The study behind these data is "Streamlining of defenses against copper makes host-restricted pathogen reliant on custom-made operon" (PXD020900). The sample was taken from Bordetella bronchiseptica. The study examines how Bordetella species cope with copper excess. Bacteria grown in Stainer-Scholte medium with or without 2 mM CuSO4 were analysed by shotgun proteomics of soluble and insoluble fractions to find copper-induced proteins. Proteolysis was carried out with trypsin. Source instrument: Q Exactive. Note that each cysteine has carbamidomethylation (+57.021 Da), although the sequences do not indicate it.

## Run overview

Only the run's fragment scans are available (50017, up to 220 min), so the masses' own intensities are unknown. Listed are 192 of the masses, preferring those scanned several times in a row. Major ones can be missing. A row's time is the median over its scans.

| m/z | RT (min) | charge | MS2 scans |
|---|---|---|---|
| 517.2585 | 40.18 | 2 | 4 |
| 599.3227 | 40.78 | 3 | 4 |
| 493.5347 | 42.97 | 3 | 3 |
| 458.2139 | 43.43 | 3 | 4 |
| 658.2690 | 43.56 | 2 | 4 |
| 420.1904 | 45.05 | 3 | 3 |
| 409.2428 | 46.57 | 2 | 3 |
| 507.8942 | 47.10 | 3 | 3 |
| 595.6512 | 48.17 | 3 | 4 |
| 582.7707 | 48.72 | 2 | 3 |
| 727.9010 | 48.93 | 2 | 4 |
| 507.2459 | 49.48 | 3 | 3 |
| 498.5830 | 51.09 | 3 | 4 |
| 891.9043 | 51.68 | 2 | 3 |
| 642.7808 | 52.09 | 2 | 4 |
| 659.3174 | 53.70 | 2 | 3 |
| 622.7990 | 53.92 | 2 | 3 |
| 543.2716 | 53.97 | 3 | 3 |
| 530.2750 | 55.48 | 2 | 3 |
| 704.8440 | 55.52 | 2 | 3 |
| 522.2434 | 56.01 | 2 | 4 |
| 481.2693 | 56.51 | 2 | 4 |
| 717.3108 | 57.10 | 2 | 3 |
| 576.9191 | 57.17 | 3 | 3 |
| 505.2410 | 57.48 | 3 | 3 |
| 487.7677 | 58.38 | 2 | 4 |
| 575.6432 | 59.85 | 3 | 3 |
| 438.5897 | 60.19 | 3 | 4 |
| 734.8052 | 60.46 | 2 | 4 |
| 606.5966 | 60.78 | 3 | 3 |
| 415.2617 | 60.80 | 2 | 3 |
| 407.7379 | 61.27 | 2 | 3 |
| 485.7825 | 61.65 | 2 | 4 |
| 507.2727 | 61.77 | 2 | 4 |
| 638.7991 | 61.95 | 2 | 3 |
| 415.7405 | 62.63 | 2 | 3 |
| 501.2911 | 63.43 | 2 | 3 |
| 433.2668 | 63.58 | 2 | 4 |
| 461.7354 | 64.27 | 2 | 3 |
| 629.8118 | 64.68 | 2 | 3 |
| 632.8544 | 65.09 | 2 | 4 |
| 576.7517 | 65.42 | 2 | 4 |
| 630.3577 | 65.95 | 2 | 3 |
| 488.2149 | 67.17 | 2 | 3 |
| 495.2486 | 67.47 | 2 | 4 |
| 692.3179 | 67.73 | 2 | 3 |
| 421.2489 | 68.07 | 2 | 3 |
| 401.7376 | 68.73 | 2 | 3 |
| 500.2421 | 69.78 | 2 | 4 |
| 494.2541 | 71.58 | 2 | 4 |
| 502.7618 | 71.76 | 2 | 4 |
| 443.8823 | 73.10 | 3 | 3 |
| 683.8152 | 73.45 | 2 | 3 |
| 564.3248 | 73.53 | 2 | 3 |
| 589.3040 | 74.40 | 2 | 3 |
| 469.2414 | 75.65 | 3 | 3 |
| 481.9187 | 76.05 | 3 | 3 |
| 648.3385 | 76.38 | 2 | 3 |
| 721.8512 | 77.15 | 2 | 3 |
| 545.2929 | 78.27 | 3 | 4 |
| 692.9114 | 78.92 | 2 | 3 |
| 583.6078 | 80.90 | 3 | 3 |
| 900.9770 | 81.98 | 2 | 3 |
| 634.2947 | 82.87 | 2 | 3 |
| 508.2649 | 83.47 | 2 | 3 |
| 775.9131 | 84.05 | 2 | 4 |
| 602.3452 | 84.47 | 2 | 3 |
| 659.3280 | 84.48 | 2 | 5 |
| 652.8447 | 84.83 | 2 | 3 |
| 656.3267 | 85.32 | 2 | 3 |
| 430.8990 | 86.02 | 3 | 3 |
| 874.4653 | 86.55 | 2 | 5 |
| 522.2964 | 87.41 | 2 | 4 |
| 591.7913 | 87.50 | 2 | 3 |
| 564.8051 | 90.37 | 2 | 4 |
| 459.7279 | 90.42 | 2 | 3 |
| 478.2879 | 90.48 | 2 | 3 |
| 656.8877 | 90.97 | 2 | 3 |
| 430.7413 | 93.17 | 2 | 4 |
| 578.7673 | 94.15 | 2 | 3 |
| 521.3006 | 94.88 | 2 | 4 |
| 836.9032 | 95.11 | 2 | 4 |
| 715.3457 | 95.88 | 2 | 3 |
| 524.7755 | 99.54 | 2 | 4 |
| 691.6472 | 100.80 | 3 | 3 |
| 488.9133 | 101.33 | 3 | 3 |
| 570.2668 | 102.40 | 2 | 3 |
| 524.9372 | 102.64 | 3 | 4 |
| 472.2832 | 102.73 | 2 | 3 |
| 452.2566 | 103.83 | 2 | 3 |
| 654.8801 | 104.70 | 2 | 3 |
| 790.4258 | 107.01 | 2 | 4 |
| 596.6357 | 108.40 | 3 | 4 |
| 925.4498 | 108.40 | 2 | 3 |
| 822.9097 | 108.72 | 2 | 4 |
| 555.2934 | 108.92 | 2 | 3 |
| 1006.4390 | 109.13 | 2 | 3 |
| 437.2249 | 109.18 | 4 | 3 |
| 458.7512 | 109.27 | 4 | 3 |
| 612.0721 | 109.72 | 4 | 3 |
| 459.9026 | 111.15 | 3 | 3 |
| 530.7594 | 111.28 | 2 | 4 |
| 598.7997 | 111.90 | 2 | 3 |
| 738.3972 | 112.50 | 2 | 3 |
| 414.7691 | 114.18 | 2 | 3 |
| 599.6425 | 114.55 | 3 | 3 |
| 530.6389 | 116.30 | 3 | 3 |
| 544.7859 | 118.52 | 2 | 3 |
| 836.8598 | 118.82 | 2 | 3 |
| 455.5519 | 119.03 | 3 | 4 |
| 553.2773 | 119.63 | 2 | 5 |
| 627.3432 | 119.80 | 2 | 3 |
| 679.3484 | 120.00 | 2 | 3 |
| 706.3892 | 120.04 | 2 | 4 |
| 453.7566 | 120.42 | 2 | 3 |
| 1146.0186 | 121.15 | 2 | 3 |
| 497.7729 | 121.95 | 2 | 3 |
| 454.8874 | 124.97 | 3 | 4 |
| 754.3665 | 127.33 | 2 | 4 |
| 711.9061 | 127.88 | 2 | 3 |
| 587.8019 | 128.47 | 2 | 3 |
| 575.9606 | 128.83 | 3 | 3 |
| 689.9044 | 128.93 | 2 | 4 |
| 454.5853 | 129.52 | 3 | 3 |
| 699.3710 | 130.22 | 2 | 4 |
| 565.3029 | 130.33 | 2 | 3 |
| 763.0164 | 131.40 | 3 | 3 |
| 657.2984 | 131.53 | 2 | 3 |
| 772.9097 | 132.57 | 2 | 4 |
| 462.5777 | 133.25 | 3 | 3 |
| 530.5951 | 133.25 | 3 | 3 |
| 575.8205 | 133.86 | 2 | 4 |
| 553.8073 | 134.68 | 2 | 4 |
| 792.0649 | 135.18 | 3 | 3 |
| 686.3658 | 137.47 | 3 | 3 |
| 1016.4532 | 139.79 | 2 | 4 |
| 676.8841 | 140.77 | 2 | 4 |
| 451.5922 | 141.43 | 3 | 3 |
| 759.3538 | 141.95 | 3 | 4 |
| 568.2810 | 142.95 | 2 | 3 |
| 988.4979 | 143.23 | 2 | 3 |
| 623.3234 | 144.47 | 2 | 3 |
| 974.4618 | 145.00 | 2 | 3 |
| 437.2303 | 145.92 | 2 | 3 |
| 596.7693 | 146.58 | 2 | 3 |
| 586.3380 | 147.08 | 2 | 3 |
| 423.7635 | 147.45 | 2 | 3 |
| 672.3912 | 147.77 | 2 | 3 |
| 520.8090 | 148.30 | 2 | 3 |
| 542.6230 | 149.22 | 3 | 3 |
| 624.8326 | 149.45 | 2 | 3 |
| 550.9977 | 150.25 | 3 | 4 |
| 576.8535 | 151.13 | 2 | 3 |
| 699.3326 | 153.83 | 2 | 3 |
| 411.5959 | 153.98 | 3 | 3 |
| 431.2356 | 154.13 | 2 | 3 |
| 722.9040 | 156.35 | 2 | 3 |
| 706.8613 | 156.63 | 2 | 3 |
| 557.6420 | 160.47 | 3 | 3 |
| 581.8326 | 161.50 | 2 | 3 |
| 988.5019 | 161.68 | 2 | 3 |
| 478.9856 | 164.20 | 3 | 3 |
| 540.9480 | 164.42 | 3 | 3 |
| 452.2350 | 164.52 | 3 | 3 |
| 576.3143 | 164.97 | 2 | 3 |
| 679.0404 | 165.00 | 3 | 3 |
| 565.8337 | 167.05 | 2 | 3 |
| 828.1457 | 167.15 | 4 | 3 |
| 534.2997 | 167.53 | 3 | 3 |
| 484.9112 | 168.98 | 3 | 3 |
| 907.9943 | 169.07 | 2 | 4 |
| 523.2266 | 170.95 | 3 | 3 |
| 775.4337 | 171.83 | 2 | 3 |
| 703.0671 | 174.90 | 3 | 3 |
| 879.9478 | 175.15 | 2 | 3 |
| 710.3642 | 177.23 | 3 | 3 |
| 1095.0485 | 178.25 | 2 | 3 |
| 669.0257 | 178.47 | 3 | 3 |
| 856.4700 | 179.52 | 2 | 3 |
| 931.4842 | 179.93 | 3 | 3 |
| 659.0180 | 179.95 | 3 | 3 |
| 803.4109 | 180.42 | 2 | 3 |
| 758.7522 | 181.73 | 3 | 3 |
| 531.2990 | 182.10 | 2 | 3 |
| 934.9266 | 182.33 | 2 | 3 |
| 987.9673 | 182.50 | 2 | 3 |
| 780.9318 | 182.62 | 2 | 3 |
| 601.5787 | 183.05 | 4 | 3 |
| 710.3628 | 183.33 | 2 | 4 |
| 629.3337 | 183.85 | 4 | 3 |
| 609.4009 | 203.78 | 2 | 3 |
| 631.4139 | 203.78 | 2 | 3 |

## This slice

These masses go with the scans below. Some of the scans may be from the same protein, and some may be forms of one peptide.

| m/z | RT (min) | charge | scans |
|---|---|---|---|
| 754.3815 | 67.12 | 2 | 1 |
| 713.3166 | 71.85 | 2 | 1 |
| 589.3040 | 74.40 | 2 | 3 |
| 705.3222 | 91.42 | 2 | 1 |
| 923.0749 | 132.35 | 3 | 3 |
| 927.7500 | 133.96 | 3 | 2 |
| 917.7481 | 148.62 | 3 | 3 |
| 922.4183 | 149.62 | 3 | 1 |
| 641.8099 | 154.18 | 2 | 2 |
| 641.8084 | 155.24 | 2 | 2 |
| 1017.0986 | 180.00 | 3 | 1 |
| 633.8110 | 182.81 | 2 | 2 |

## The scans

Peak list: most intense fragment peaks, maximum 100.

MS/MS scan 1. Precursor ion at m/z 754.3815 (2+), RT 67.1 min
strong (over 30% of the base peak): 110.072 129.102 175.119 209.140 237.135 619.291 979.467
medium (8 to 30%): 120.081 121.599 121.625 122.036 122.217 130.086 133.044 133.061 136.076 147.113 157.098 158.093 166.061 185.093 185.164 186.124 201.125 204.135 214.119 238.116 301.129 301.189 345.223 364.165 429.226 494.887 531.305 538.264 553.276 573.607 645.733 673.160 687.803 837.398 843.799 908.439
Rank 1: KYHVAAAFPSACGK at M+1
Match confidence: confident
Source protein: Phosphoenolpyruvate carboxykinase [GTP] (pckG, Q7WJQ9)
Peak annotations: 110.072 imm H | 120.081 imm F | 129.102 y1-H2O | 130.086 y1-NH3 | 133.044 imm C(cam) | 136.076 imm Y | 147.113 y1 | 186.124 y2-H2O | 204.135 y2 | 214.119 internal AAA | 364.165 y3 | 429.226 b3 | 619.291 y6 | 837.398 y8 | 908.439 y9 | 979.467 y10

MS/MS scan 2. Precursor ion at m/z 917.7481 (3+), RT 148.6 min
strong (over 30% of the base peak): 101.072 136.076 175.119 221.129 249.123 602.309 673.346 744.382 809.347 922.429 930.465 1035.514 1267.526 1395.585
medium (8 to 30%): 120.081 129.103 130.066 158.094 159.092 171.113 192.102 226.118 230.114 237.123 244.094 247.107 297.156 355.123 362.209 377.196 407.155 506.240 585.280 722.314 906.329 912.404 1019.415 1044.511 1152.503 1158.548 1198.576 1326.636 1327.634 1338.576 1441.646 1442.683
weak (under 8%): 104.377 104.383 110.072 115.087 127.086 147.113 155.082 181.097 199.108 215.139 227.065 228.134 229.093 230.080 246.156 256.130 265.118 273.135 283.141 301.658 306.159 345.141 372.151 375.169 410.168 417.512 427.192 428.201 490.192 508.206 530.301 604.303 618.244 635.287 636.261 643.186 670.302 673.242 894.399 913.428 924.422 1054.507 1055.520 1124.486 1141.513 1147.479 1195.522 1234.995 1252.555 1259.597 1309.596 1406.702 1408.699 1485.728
Rank 1: TFICSEREEDAGPTNNWAAPQAMR
Match confidence: confident
Source protein: Phosphoenolpyruvate carboxykinase [GTP] (pckG, Q7WJQ9)
Peak annotations: 101.072 imm Q | 120.081 imm F | 127.086 internal GP-CO | 155.082 internal GP | 158.094 y1-NH3 | 159.092 imm W | 171.113 internal PT-CO | 175.119 y1 | 181.097 internal PT-H2O | 199.108 internal PT | 221.129 a2 | 226.118 internal PQ | 229.093 internal NN | 244.094 internal DAG | 249.123 b2 | 256.130 internal GPT | 297.156 internal APQ | 301.658 y5^2 | 306.159 y2 | 362.209 b3 | 377.196 y3 | 427.192 internal PTNN | 585.280 y5-NH3 | 602.309 y5 | 673.346 y6 | 744.382 y7 | 913.428 y8-NH3 | 930.465 y8 | 1044.511 y9 | 1141.513 y10-NH3 | 1152.503 b9 | 1158.548 y10 | 1195.522 y21^2 | 1259.597 y11 | 1267.526 b10 | 1338.576 b11 | 1395.585 b12

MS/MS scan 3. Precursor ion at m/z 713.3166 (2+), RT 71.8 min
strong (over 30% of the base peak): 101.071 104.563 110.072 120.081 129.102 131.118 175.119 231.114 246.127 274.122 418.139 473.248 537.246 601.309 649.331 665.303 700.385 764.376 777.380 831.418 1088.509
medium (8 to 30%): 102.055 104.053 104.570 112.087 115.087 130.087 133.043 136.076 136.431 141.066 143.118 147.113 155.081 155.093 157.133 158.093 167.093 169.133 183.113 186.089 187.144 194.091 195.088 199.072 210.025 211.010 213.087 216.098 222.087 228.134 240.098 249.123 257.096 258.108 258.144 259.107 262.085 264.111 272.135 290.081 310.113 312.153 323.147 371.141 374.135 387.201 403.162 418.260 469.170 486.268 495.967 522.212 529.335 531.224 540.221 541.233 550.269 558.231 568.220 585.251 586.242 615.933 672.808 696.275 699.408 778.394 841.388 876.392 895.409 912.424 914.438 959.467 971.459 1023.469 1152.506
Rank 1: LCEQMVQGGTM(+15.99)R
Match confidence: confident
Source protein: Phosphoenolpyruvate carboxykinase [GTP] (pckG, Q7WJQ9)
Peak annotations: 101.071 imm Q | 102.055 imm E | 104.053 imm M | 112.087 imm R-NH3 | 133.043 imm C(cam) | 158.093 y1-NH3 | 175.119 y1 | 216.098 internal GGT | 246.127 a2 | 274.122 b2 | 403.162 b3 | 418.139 internal CEQ | 473.248 y5-CH4SO | 531.224 b4 | 537.246 y5 | 601.309 y6-CH4SO | 665.303 y6 | 764.376 y7 | 831.418 y8-CH4SO | 895.409 y8 | 959.467 y9-CH4SO | 1023.469 y9 | 1088.509 y10-CH4SO | 1152.506 y10

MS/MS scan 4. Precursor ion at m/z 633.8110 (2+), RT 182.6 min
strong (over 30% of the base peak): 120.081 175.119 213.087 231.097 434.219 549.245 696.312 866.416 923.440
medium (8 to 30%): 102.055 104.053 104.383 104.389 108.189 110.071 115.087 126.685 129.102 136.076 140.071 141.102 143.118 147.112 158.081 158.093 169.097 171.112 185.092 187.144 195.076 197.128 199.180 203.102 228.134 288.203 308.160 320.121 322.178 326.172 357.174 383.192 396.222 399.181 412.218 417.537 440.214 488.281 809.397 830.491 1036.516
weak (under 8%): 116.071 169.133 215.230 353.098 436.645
Rank 1: ETLGGLFDGAMR
Match confidence: confident
Source protein: Phosphoenolpyruvate carboxykinase [GTP] (pckG, Q7WJQ9)
Peak annotations: 102.055 a1 | 104.053 imm M | 120.081 imm F | 143.118 internal LG-CO | 158.093 y1-NH3 | 171.112 internal LG | 175.119 y1 | 203.102 a2 | 213.087 b2-H2O | 228.134 internal LGG | 231.097 b2 | 320.121 internal FDG | 326.172 b3-H2O | 383.192 b4-H2O | 434.219 y4 | 440.214 b5-H2O | 549.245 y5 | 696.312 y6 | 809.397 y7 | 866.416 y8 | 923.440 y9 | 1036.516 y10

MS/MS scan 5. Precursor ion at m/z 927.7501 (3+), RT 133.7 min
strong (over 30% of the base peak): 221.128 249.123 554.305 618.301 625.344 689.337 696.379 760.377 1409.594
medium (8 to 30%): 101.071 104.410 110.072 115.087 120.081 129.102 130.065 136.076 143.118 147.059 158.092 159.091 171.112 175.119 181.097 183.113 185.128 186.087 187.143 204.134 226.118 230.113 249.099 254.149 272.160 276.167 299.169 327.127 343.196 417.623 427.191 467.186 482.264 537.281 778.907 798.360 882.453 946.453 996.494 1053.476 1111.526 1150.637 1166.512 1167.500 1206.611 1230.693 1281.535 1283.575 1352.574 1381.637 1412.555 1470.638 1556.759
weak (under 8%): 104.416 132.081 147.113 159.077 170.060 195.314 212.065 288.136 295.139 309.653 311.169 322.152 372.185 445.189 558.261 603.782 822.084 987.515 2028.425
Rank 1: TFICSE(+14.02)REEDAGPTNNWAAPQAM(+15.99)R
Match confidence: unlikely
Other contenders: TFICSERE(+14.02)EDAGPTNNWAAPQAM(+15.99)R (unlikely); TFICSEREE(+14.02)DAGPTNNWAAPQAM(+15.99)R (unlikely)
Too few site-determining ions to place the modification firmly.
Source protein: Phosphoenolpyruvate carboxykinase [GTP] (pckG, Q7WJQ9), if the peptide is right
Peak annotations for the first candidate: 101.071 imm Q | 120.081 imm F | 158.092 y1-NH3 | 159.091 imm W | 175.119 y1 | 221.128 a2 | 226.118 internal PQ | 249.123 b2 | 309.653 y5^2 | 322.152 y2 | 427.191 internal PTNN | 554.305 y5-CH4SO | 618.301 y5 | 625.344 y6-CH4SO | 689.337 y6 | 696.379 y7-CH4SO | 760.377 y7 | 882.453 y8-CH4SO | 946.453 y8 | 996.494 y9-CH4SO | 1166.512 b9 | 1281.535 b10 | 1352.574 b11 | 1409.594 b12

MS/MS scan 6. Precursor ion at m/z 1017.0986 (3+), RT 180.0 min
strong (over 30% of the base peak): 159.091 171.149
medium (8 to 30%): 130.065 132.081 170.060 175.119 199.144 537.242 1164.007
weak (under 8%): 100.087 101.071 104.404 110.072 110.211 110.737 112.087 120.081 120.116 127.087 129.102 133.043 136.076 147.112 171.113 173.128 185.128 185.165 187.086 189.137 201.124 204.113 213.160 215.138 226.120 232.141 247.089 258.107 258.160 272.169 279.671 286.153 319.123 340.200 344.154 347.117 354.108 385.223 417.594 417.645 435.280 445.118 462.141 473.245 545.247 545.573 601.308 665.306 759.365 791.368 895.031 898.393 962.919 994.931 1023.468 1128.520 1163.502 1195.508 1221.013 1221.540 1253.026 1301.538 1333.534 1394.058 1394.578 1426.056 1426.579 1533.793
Against scan 3, this peptide measures about 1623.66 Da heavier. The peaks in common include that scan's y1, y5, y6 and y9.
Rank 1: VVWCDGSQEEYDRLCEQMVQGGTM(+15.99)R
Match confidence: probable
Source protein: Phosphoenolpyruvate carboxykinase [GTP] (pckG, Q7WJQ9)
Peak annotations: 101.071 imm Q | 112.087 imm R-NH3 | 133.043 imm C(cam) | 136.076 imm Y | 159.091 imm W | 171.149 a2 | 175.119 y1 | 199.144 b2 | 258.107 internal QE | 258.160 internal VW-CO | 286.153 internal VW | 319.123 internal WC-CO | 344.154 internal QGGT | 347.117 internal WC | 385.223 b3 | 462.141 internal WCD | 473.245 y5-CH4SO | 537.242 y5 | 545.247 b4 | 601.308 y6-CH4SO | 665.306 y6 | 759.365 y13-CH4SO^2 | 791.368 y13^2 | 994.931 y16^2 | 1023.468 y9 | 1195.508 y20^2 | 1253.026 y21^2

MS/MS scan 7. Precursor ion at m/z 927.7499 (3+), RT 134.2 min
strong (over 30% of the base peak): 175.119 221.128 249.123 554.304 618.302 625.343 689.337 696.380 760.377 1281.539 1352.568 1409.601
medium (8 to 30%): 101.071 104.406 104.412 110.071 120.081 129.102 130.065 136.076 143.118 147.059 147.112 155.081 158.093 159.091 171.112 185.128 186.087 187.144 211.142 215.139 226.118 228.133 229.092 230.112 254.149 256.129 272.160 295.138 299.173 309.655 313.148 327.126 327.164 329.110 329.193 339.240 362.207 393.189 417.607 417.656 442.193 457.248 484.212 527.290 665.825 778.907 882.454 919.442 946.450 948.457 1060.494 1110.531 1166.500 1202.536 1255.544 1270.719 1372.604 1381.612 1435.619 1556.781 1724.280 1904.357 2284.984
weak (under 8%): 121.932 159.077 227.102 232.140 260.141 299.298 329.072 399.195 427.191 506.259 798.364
Rank 1: TFICSE(+14.02)REEDAGPTNNWAAPQAM(+15.99)R
Match confidence: unlikely
Other contenders: TFICSERE(+14.02)EDAGPTNNWAAPQAM(+15.99)R (unlikely); TFICSEREE(+14.02)DAGPTNNWAAPQAM(+15.99)R (unlikely); TFICSER(+14.02)EEDAGPTNNWAAPQAM(+15.99)R (unlikely)
Too few site-determining ions to place the modification firmly.
Source protein: Phosphoenolpyruvate carboxykinase [GTP] (pckG, Q7WJQ9)
Peak annotations for the first candidate: 101.071 imm Q | 120.081 imm F | 155.081 internal GP | 158.093 y1-NH3 | 159.091 imm W | 175.119 y1 | 221.128 a2 | 226.118 internal PQ | 229.092 internal NN | 249.123 b2 | 256.129 internal GPT | 295.138 internal PTN-H2O | 309.655 y5^2 | 313.148 internal PTN | 327.164 internal AGPT | 329.193 y3-CH4SO | 362.207 b3 | 393.189 y3 | 427.191 internal PTNN | 457.248 y4-CH4SO | 554.304 y5-CH4SO | 618.302 y5 | 625.343 y6-CH4SO | 689.337 y6 | 696.380 y7-CH4SO | 760.377 y7 | 882.454 y8-CH4SO | 946.450 y8 | 1060.494 y9 | 1166.500 b9 | 1281.539 b10 | 1352.568 b11 | 1409.601 b12

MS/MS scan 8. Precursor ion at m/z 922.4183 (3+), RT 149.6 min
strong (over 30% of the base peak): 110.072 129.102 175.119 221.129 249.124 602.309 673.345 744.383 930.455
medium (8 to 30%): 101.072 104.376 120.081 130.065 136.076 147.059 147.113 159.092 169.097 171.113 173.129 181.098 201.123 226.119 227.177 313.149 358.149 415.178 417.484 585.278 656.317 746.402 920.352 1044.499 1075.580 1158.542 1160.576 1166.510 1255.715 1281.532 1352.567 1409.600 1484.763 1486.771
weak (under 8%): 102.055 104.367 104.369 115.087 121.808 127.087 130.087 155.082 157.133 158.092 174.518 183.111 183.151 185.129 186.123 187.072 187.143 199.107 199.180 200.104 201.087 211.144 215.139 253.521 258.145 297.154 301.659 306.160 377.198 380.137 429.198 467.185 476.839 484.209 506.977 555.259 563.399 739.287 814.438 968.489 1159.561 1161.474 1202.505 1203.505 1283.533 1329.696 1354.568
Rank 1: TFICSE(+14.02)REEDAGPTNNWAAPQAMR
Match confidence: unlikely
Other contenders: TFICSEREE(+14.02)DAGPTNNWAAPQAMR (unlikely); TFICSERE(+14.02)EDAGPTNNWAAPQAMR (unlikely); TFICSER(+14.02)EEDAGPTNNWAAPQAMR (unlikely)
Too few site-determining ions to place the modification firmly.
Source protein: Phosphoenolpyruvate carboxykinase [GTP] (pckG, Q7WJQ9)
Peak annotations for the first candidate: 101.072 imm Q | 102.055 imm E | 120.081 imm F | 127.087 internal GP-CO | 155.082 internal GP | 158.092 y1-NH3 | 159.092 imm W | 169.097 internal AP | 171.113 internal PT-CO | 175.119 y1 | 181.098 internal PT-H2O | 187.072 internal DA | 199.107 internal PT | 200.104 internal QA | 221.129 a2 | 226.119 internal PQ | 249.124 b2 | 297.154 internal APQ | 301.659 y5^2 | 306.160 y2 | 313.149 internal PTN | 377.198 y3 | 585.278 y5-NH3 | 602.309 y5 | 656.317 y6-NH3 | 673.345 y6 | 744.383 y7 | 930.455 y8 | 1044.499 y9 | 1158.542 y10 | 1166.510 b9 | 1202.505 y21^2 | 1281.532 b10 | 1352.567 b11 | 1409.600 b12

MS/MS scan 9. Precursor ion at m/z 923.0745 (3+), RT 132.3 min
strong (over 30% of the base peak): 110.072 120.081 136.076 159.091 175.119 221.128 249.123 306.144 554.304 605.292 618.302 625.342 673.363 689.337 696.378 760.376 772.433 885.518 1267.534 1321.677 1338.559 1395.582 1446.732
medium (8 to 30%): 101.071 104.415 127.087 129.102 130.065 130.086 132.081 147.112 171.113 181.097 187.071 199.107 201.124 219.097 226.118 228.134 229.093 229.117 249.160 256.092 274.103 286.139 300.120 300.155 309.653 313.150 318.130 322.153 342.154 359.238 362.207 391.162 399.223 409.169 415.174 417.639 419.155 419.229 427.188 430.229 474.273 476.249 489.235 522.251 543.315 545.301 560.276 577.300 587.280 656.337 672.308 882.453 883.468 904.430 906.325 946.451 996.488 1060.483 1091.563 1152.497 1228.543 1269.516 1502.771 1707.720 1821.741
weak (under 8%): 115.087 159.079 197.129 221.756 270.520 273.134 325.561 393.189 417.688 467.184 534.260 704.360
Against scan 2, this peptide measures about 15.98 Da heavier. Recurring here: that scan's b2, b3, b9, b10, b11, b12 and y1. Shifted by that mass, divided by the ion's charge: that scan's y5 to 618.302, y5^2 to 309.653, y6 to 689.337, y7 to 760.376, y8 to 946.451.
Rank 1: TFICSEREEDAGPTNNWAAPQAM(+15.99)R
Match confidence: confident
Source protein: Phosphoenolpyruvate carboxykinase [GTP] (pckG, Q7WJQ9)
Peak annotations: 101.071 imm Q | 120.081 imm F | 159.091 imm W | 175.119 y1 | 221.128 a2 | 226.118 internal AGP | 249.123 b2 | 309.653 y5^2 | 313.150 internal PTN | 322.153 y2 | 362.207 b3 | 393.189 y3 | 415.174 internal NNW | 554.304 y5-CH4SO | 618.302 y5 | 625.342 y6-CH4SO | 672.308 y6-NH3 | 689.337 y6 | 696.378 y7-CH4SO | 760.376 y7 | 882.453 y8-CH4SO | 946.451 y8 | 1060.483 y9 | 1152.497 b9 | 1267.534 b10 | 1338.559 b11 | 1395.582 b12 | 1707.720 b15

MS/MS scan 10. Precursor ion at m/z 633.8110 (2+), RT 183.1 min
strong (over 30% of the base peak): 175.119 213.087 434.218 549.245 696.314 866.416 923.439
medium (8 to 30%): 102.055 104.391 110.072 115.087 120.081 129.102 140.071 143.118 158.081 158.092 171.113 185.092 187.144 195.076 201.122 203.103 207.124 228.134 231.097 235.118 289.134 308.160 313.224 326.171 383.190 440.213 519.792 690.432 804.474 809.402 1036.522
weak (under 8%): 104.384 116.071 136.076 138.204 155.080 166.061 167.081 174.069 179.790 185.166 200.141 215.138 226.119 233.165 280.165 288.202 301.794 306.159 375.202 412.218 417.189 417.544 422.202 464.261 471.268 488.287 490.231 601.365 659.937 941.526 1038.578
The same precursor as scan 4. The peaks in common include that scan's y1, y4, y5, y6, y7, y8, y9 and y10.
Rank 1: ETLGGLFDGAMR
Match confidence: confident
Source protein: Phosphoenolpyruvate carboxykinase [GTP] (pckG, Q7WJQ9)
Peak annotations: 102.055 a1 | 120.081 imm F | 143.118 internal LG-CO | 158.092 y1-NH3 | 171.113 internal LG | 175.119 y1 | 187.144 internal TL-CO | 203.103 a2 | 213.087 b2-H2O | 215.138 internal TL | 228.134 internal LGG | 231.097 b2 | 289.134 y2-NH3 | 306.159 y2 | 326.171 b3-H2O | 375.202 internal GGLF | 383.190 b4-H2O | 417.189 y4-NH3 | 434.218 y4 | 440.213 b5-H2O | 549.245 y5 | 696.314 y6 | 809.402 y7 | 866.416 y8 | 923.439 y9 | 1036.522 y10

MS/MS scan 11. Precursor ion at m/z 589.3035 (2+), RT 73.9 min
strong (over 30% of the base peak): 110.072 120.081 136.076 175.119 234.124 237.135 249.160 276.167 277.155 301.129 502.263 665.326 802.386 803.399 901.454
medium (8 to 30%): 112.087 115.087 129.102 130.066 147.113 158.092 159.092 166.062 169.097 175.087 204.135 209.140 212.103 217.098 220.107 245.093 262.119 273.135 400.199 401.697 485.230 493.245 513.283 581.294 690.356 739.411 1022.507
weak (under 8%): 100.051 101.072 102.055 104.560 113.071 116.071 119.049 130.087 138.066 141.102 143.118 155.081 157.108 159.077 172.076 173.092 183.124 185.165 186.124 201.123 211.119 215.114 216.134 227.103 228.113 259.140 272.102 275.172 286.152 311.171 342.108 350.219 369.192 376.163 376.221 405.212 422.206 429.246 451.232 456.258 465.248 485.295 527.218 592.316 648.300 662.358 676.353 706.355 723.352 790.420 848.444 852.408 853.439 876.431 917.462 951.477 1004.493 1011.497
Rank 1: YIVHYPETR
Match confidence: confident
Source protein: Phosphoenolpyruvate carboxykinase [GTP] (pckG, Q7WJQ9)
Peak annotations: 102.055 imm E | 110.072 imm H | 112.087 imm R-NH3 | 136.076 imm Y | 157.108 y1-H2O | 158.092 y1-NH3 | 175.119 y1 | 209.140 internal VH-CO | 227.103 internal PE | 237.135 internal VH | 249.160 a2 | 273.135 internal HY-CO | 276.167 y2 | 277.155 b2 | 301.129 internal HY | 350.219 internal IVH | 376.221 b3 | 400.199 internal VHY | 401.697 y6^2 | 405.212 y3 | 451.232 y7^2 | 493.245 b8-H2O^2 | 502.263 y4 | 513.283 b4 | 648.300 y5-NH3 | 665.326 y5 | 676.353 b5 | 802.386 y6 | 901.454 y7
Further peaks fit a co-eluting peptide: NFNPNVAM(+15.99)AGK [z=2] - 147.113 y1 | 204.135 y2 | 262.119 b2 | 275.172 y3 | 376.163 b3 | 422.206 y4 | 592.316 y6 | 706.355 y7

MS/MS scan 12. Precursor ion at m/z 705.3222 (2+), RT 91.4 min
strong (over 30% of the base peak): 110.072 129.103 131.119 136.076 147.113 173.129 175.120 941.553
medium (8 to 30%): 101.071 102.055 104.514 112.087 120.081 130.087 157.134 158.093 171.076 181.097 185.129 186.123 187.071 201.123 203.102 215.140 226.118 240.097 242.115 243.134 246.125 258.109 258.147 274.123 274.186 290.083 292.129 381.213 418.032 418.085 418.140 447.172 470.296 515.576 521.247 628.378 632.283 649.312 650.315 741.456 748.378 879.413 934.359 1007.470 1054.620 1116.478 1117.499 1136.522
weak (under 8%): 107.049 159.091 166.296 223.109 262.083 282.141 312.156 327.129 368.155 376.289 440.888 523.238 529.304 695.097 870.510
Compared with scan 3, this peptide measures about 15.99 Da lighter. The peaks in common include that scan's b2 and y1. Shifted by that mass: scan 3's y5 to 521.247, y6 to 649.312, y7 to 748.378, y8 to 879.413, y9 to 1007.470.
Rank 1: LCEQMVQGGTMR
Match confidence: confident
Source protein: Phosphoenolpyruvate carboxykinase [GTP] (pckG, Q7WJQ9)
Peak annotations: 101.071 imm Q | 102.055 imm E | 112.087 imm R-NH3 | 158.093 y1-NH3 | 175.120 y1 | 246.125 a2 | 274.123 b2 | 521.247 y5 | 632.283 y6-NH3 | 649.312 y6 | 748.378 y7 | 879.413 y8 | 1007.470 y9 | 1136.522 y10

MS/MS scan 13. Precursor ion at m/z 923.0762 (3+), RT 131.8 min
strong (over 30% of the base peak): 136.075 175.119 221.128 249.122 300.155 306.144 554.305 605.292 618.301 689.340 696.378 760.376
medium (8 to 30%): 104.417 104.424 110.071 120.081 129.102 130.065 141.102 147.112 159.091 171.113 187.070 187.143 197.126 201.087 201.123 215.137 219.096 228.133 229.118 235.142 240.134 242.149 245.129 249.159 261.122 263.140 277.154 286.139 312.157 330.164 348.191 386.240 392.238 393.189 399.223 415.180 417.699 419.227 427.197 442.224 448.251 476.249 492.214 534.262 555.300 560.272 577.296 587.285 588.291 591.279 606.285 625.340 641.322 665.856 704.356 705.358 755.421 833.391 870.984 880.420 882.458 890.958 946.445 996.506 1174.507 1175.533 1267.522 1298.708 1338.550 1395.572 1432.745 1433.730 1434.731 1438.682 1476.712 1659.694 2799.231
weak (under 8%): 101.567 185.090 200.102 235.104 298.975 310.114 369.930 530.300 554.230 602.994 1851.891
The same precursor as scan 9. Recurring here: that scan's b11, b12, y1, y3, y5, y6, y7 and y8.
Rank 1: TFICSEREEDAGPTNNWAAPQAM(+15.99)R
Match confidence: probable
Source protein: Phosphoenolpyruvate carboxykinase [GTP] (pckG, Q7WJQ9)
Peak annotations: 120.081 imm F | 159.091 imm W | 175.119 y1 | 221.128 a2 | 240.134 internal AAP | 249.122 b2 | 393.189 y3 | 554.305 y5-CH4SO | 618.301 y5 | 625.340 y6-CH4SO | 689.340 y6 | 696.378 y7-CH4SO | 760.376 y7 | 882.458 y8-CH4SO | 946.445 y8 | 1267.522 b10 | 1338.550 b11 | 1395.572 b12

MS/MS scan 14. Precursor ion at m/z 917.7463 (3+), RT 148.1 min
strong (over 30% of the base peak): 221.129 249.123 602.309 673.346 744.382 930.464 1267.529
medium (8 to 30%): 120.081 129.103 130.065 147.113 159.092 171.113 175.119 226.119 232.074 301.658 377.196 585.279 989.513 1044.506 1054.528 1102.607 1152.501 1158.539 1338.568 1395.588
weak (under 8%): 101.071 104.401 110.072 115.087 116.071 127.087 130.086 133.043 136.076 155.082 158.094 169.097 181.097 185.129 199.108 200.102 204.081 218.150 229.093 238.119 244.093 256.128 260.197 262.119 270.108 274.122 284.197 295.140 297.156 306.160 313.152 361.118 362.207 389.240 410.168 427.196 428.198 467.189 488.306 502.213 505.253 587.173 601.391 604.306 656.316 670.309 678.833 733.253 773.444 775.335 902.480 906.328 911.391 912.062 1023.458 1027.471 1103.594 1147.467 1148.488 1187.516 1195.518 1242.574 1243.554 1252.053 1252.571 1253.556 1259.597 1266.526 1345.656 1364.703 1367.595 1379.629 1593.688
The same precursor as scan 2. The peaks in common include that scan's y5^2, y6, y7, y8, y9, y10, y11 and y21^2.
Rank 1: TFICSEREEDAGPTNNWAAPQAMR
Match confidence: confident
Source protein: Phosphoenolpyruvate carboxykinase [GTP] (pckG, Q7WJQ9)
Peak annotations: 101.071 imm Q | 120.081 imm F | 127.087 internal GP-CO | 133.043 imm C(cam) | 155.082 internal GP | 158.094 y1-NH3 | 159.092 imm W | 169.097 internal AP | 171.113 internal PT-CO | 175.119 y1 | 181.097 internal PT-H2O | 199.108 internal PT | 200.102 internal QA | 221.129 a2 | 226.119 internal PQ | 229.093 internal NN | 238.119 internal GPT-H2O | 244.093 internal DAG | 249.123 b2 | 256.128 internal GPT | 274.122 internal IC | 295.140 internal PTN-H2O | 297.156 internal APQ | 301.658 y5^2 | 306.160 y2 | 313.152 internal PTN | 362.207 b3 | 377.196 y3 | 427.196 internal PTNN | 428.198 internal PQAM | 505.253 y4 | 585.279 y5-NH3 | 602.309 y5 | 656.316 y6-NH3 | 670.309 y12-NH3^2 | 673.346 y6 | 678.833 y12^2 | 744.382 y7 | 911.391 b16^2 | 930.464 y8 | 1023.458 b8 | 1027.471 y9-NH3 | 1044.506 y9 | 1152.501 b9 | 1158.539 y10 | 1195.518 y21^2 | 1242.574 y11-NH3 | 1243.554 y22-NH3^2 | 1252.053 y22^2 | 1259.597 y11 | 1267.529 b10 | 1338.568 b11 | 1367.595 a12 | 1395.588 b12 | 1593.688 b14

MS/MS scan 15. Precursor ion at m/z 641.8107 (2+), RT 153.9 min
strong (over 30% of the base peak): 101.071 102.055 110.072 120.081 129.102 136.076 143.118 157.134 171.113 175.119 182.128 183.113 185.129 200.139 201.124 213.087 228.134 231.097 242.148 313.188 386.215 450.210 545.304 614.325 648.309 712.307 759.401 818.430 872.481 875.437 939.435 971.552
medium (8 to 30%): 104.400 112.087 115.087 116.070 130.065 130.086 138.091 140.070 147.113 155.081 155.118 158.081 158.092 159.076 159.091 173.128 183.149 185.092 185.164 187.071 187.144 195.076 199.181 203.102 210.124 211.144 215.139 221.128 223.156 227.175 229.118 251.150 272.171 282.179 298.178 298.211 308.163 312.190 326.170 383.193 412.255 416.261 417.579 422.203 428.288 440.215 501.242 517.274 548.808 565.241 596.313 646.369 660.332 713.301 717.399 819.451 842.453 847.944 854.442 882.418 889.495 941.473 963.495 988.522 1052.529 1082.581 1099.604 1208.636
Compared with scan 4, the neutral mass is about 16.00 Da heavier. Shared peaks include that scan's b2 and y1. Shifted by that mass: that scan's y4 to 450.210, y5 to 565.241, y6 to 712.307, y8 to 882.418, y9 to 939.435.
Rank 1: ETLGGLFDGAM(+15.99)R
Match confidence: confident
Source protein: Phosphoenolpyruvate carboxykinase [GTP] (pckG, Q7WJQ9)
Peak annotations: 102.055 a1 | 112.087 imm R-NH3 | 120.081 imm F | 158.092 y1-NH3 | 175.119 y1 | 203.102 a2 | 213.087 b2-H2O | 228.134 internal LGG | 231.097 b2 | 326.170 b3-H2O | 383.193 b4-H2O | 386.215 y4-CH4SO | 440.215 b5-H2O | 450.210 y4 | 501.242 y5-CH4SO | 565.241 y5 | 648.309 y6-CH4SO | 712.307 y6 | 875.437 y9-CH4SO | 882.418 y8 | 939.435 y9 | 988.522 y10-CH4SO | 1052.529 y10

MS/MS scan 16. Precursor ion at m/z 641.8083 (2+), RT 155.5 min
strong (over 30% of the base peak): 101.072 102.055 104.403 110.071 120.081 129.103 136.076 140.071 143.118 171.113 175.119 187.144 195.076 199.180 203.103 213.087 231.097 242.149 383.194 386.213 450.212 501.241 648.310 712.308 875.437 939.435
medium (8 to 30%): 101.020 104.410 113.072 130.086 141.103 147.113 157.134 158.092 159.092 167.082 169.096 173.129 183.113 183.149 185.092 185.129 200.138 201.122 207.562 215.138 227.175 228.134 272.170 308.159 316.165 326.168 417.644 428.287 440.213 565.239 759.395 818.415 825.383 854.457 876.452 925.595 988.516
Same precursor as scan 15, but 2 min later. Shared peaks include that scan's b2, y1, y4, y5, y6 and y9.
Rank 1: ETLGGLFDGAM(+15.99)R
Match confidence: confident
Source protein: Phosphoenolpyruvate carboxykinase [GTP] (pckG, Q7WJQ9)
Peak annotations: 102.055 a1 | 120.081 imm F | 158.092 y1-NH3 | 175.119 y1 | 203.103 a2 | 213.087 b2-H2O | 228.134 internal LGG | 231.097 b2 | 326.168 b3-H2O | 383.194 b4-H2O | 386.213 y4-CH4SO | 440.213 b5-H2O | 450.212 y4 | 501.241 y5-CH4SO | 565.239 y5 | 648.310 y6-CH4SO | 712.308 y6 | 818.415 y8-CH4SO | 875.437 y9-CH4SO | 939.435 y9 | 988.516 y10-CH4SO

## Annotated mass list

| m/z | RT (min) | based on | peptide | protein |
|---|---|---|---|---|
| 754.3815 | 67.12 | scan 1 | KYHVAAAFPSACGK at M+1 | pckG |
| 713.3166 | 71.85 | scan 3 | LCEQMVQGGTM(+15.99)R | pckG |
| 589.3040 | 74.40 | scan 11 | YIVHYPETR | pckG |
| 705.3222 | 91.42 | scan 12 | LCEQMVQGGTMR | pckG |
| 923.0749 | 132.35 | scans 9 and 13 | TFICSEREEDAGPTNNWAAPQAM(+15.99)R | pckG |
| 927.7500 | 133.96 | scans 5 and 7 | TFICSE(+14.02)REEDAGPTNNWAAPQAM(+15.99)R (site uncertain) | pckG |
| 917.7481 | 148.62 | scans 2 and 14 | TFICSEREEDAGPTNNWAAPQAMR | pckG |
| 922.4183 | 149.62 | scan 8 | TFICSE(+14.02)REEDAGPTNNWAAPQAMR (site uncertain) | pckG |
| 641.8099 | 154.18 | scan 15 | ETLGGLFDGAM(+15.99)R | pckG |
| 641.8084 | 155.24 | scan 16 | ETLGGLFDGAM(+15.99)R | pckG |
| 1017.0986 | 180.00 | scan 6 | VVWCDGSQEEYDRLCEQMVQGGTM(+15.99)R | pckG |
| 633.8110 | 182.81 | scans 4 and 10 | ETLGGLFDGAMR | pckG |

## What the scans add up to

- Scans 1, 2, 3, 4, 6, 7, 8, 9, 10, 11, 12, 13, 14, 15 and 16: 6 peptides of Phosphoenolpyruvate carboxykinase [GTP] (pckG, Q7WJQ9). These scans cover residues 39-63, 90-125, 207-215 and 266-279 of its 618 residues. Scan 5 may belong here too.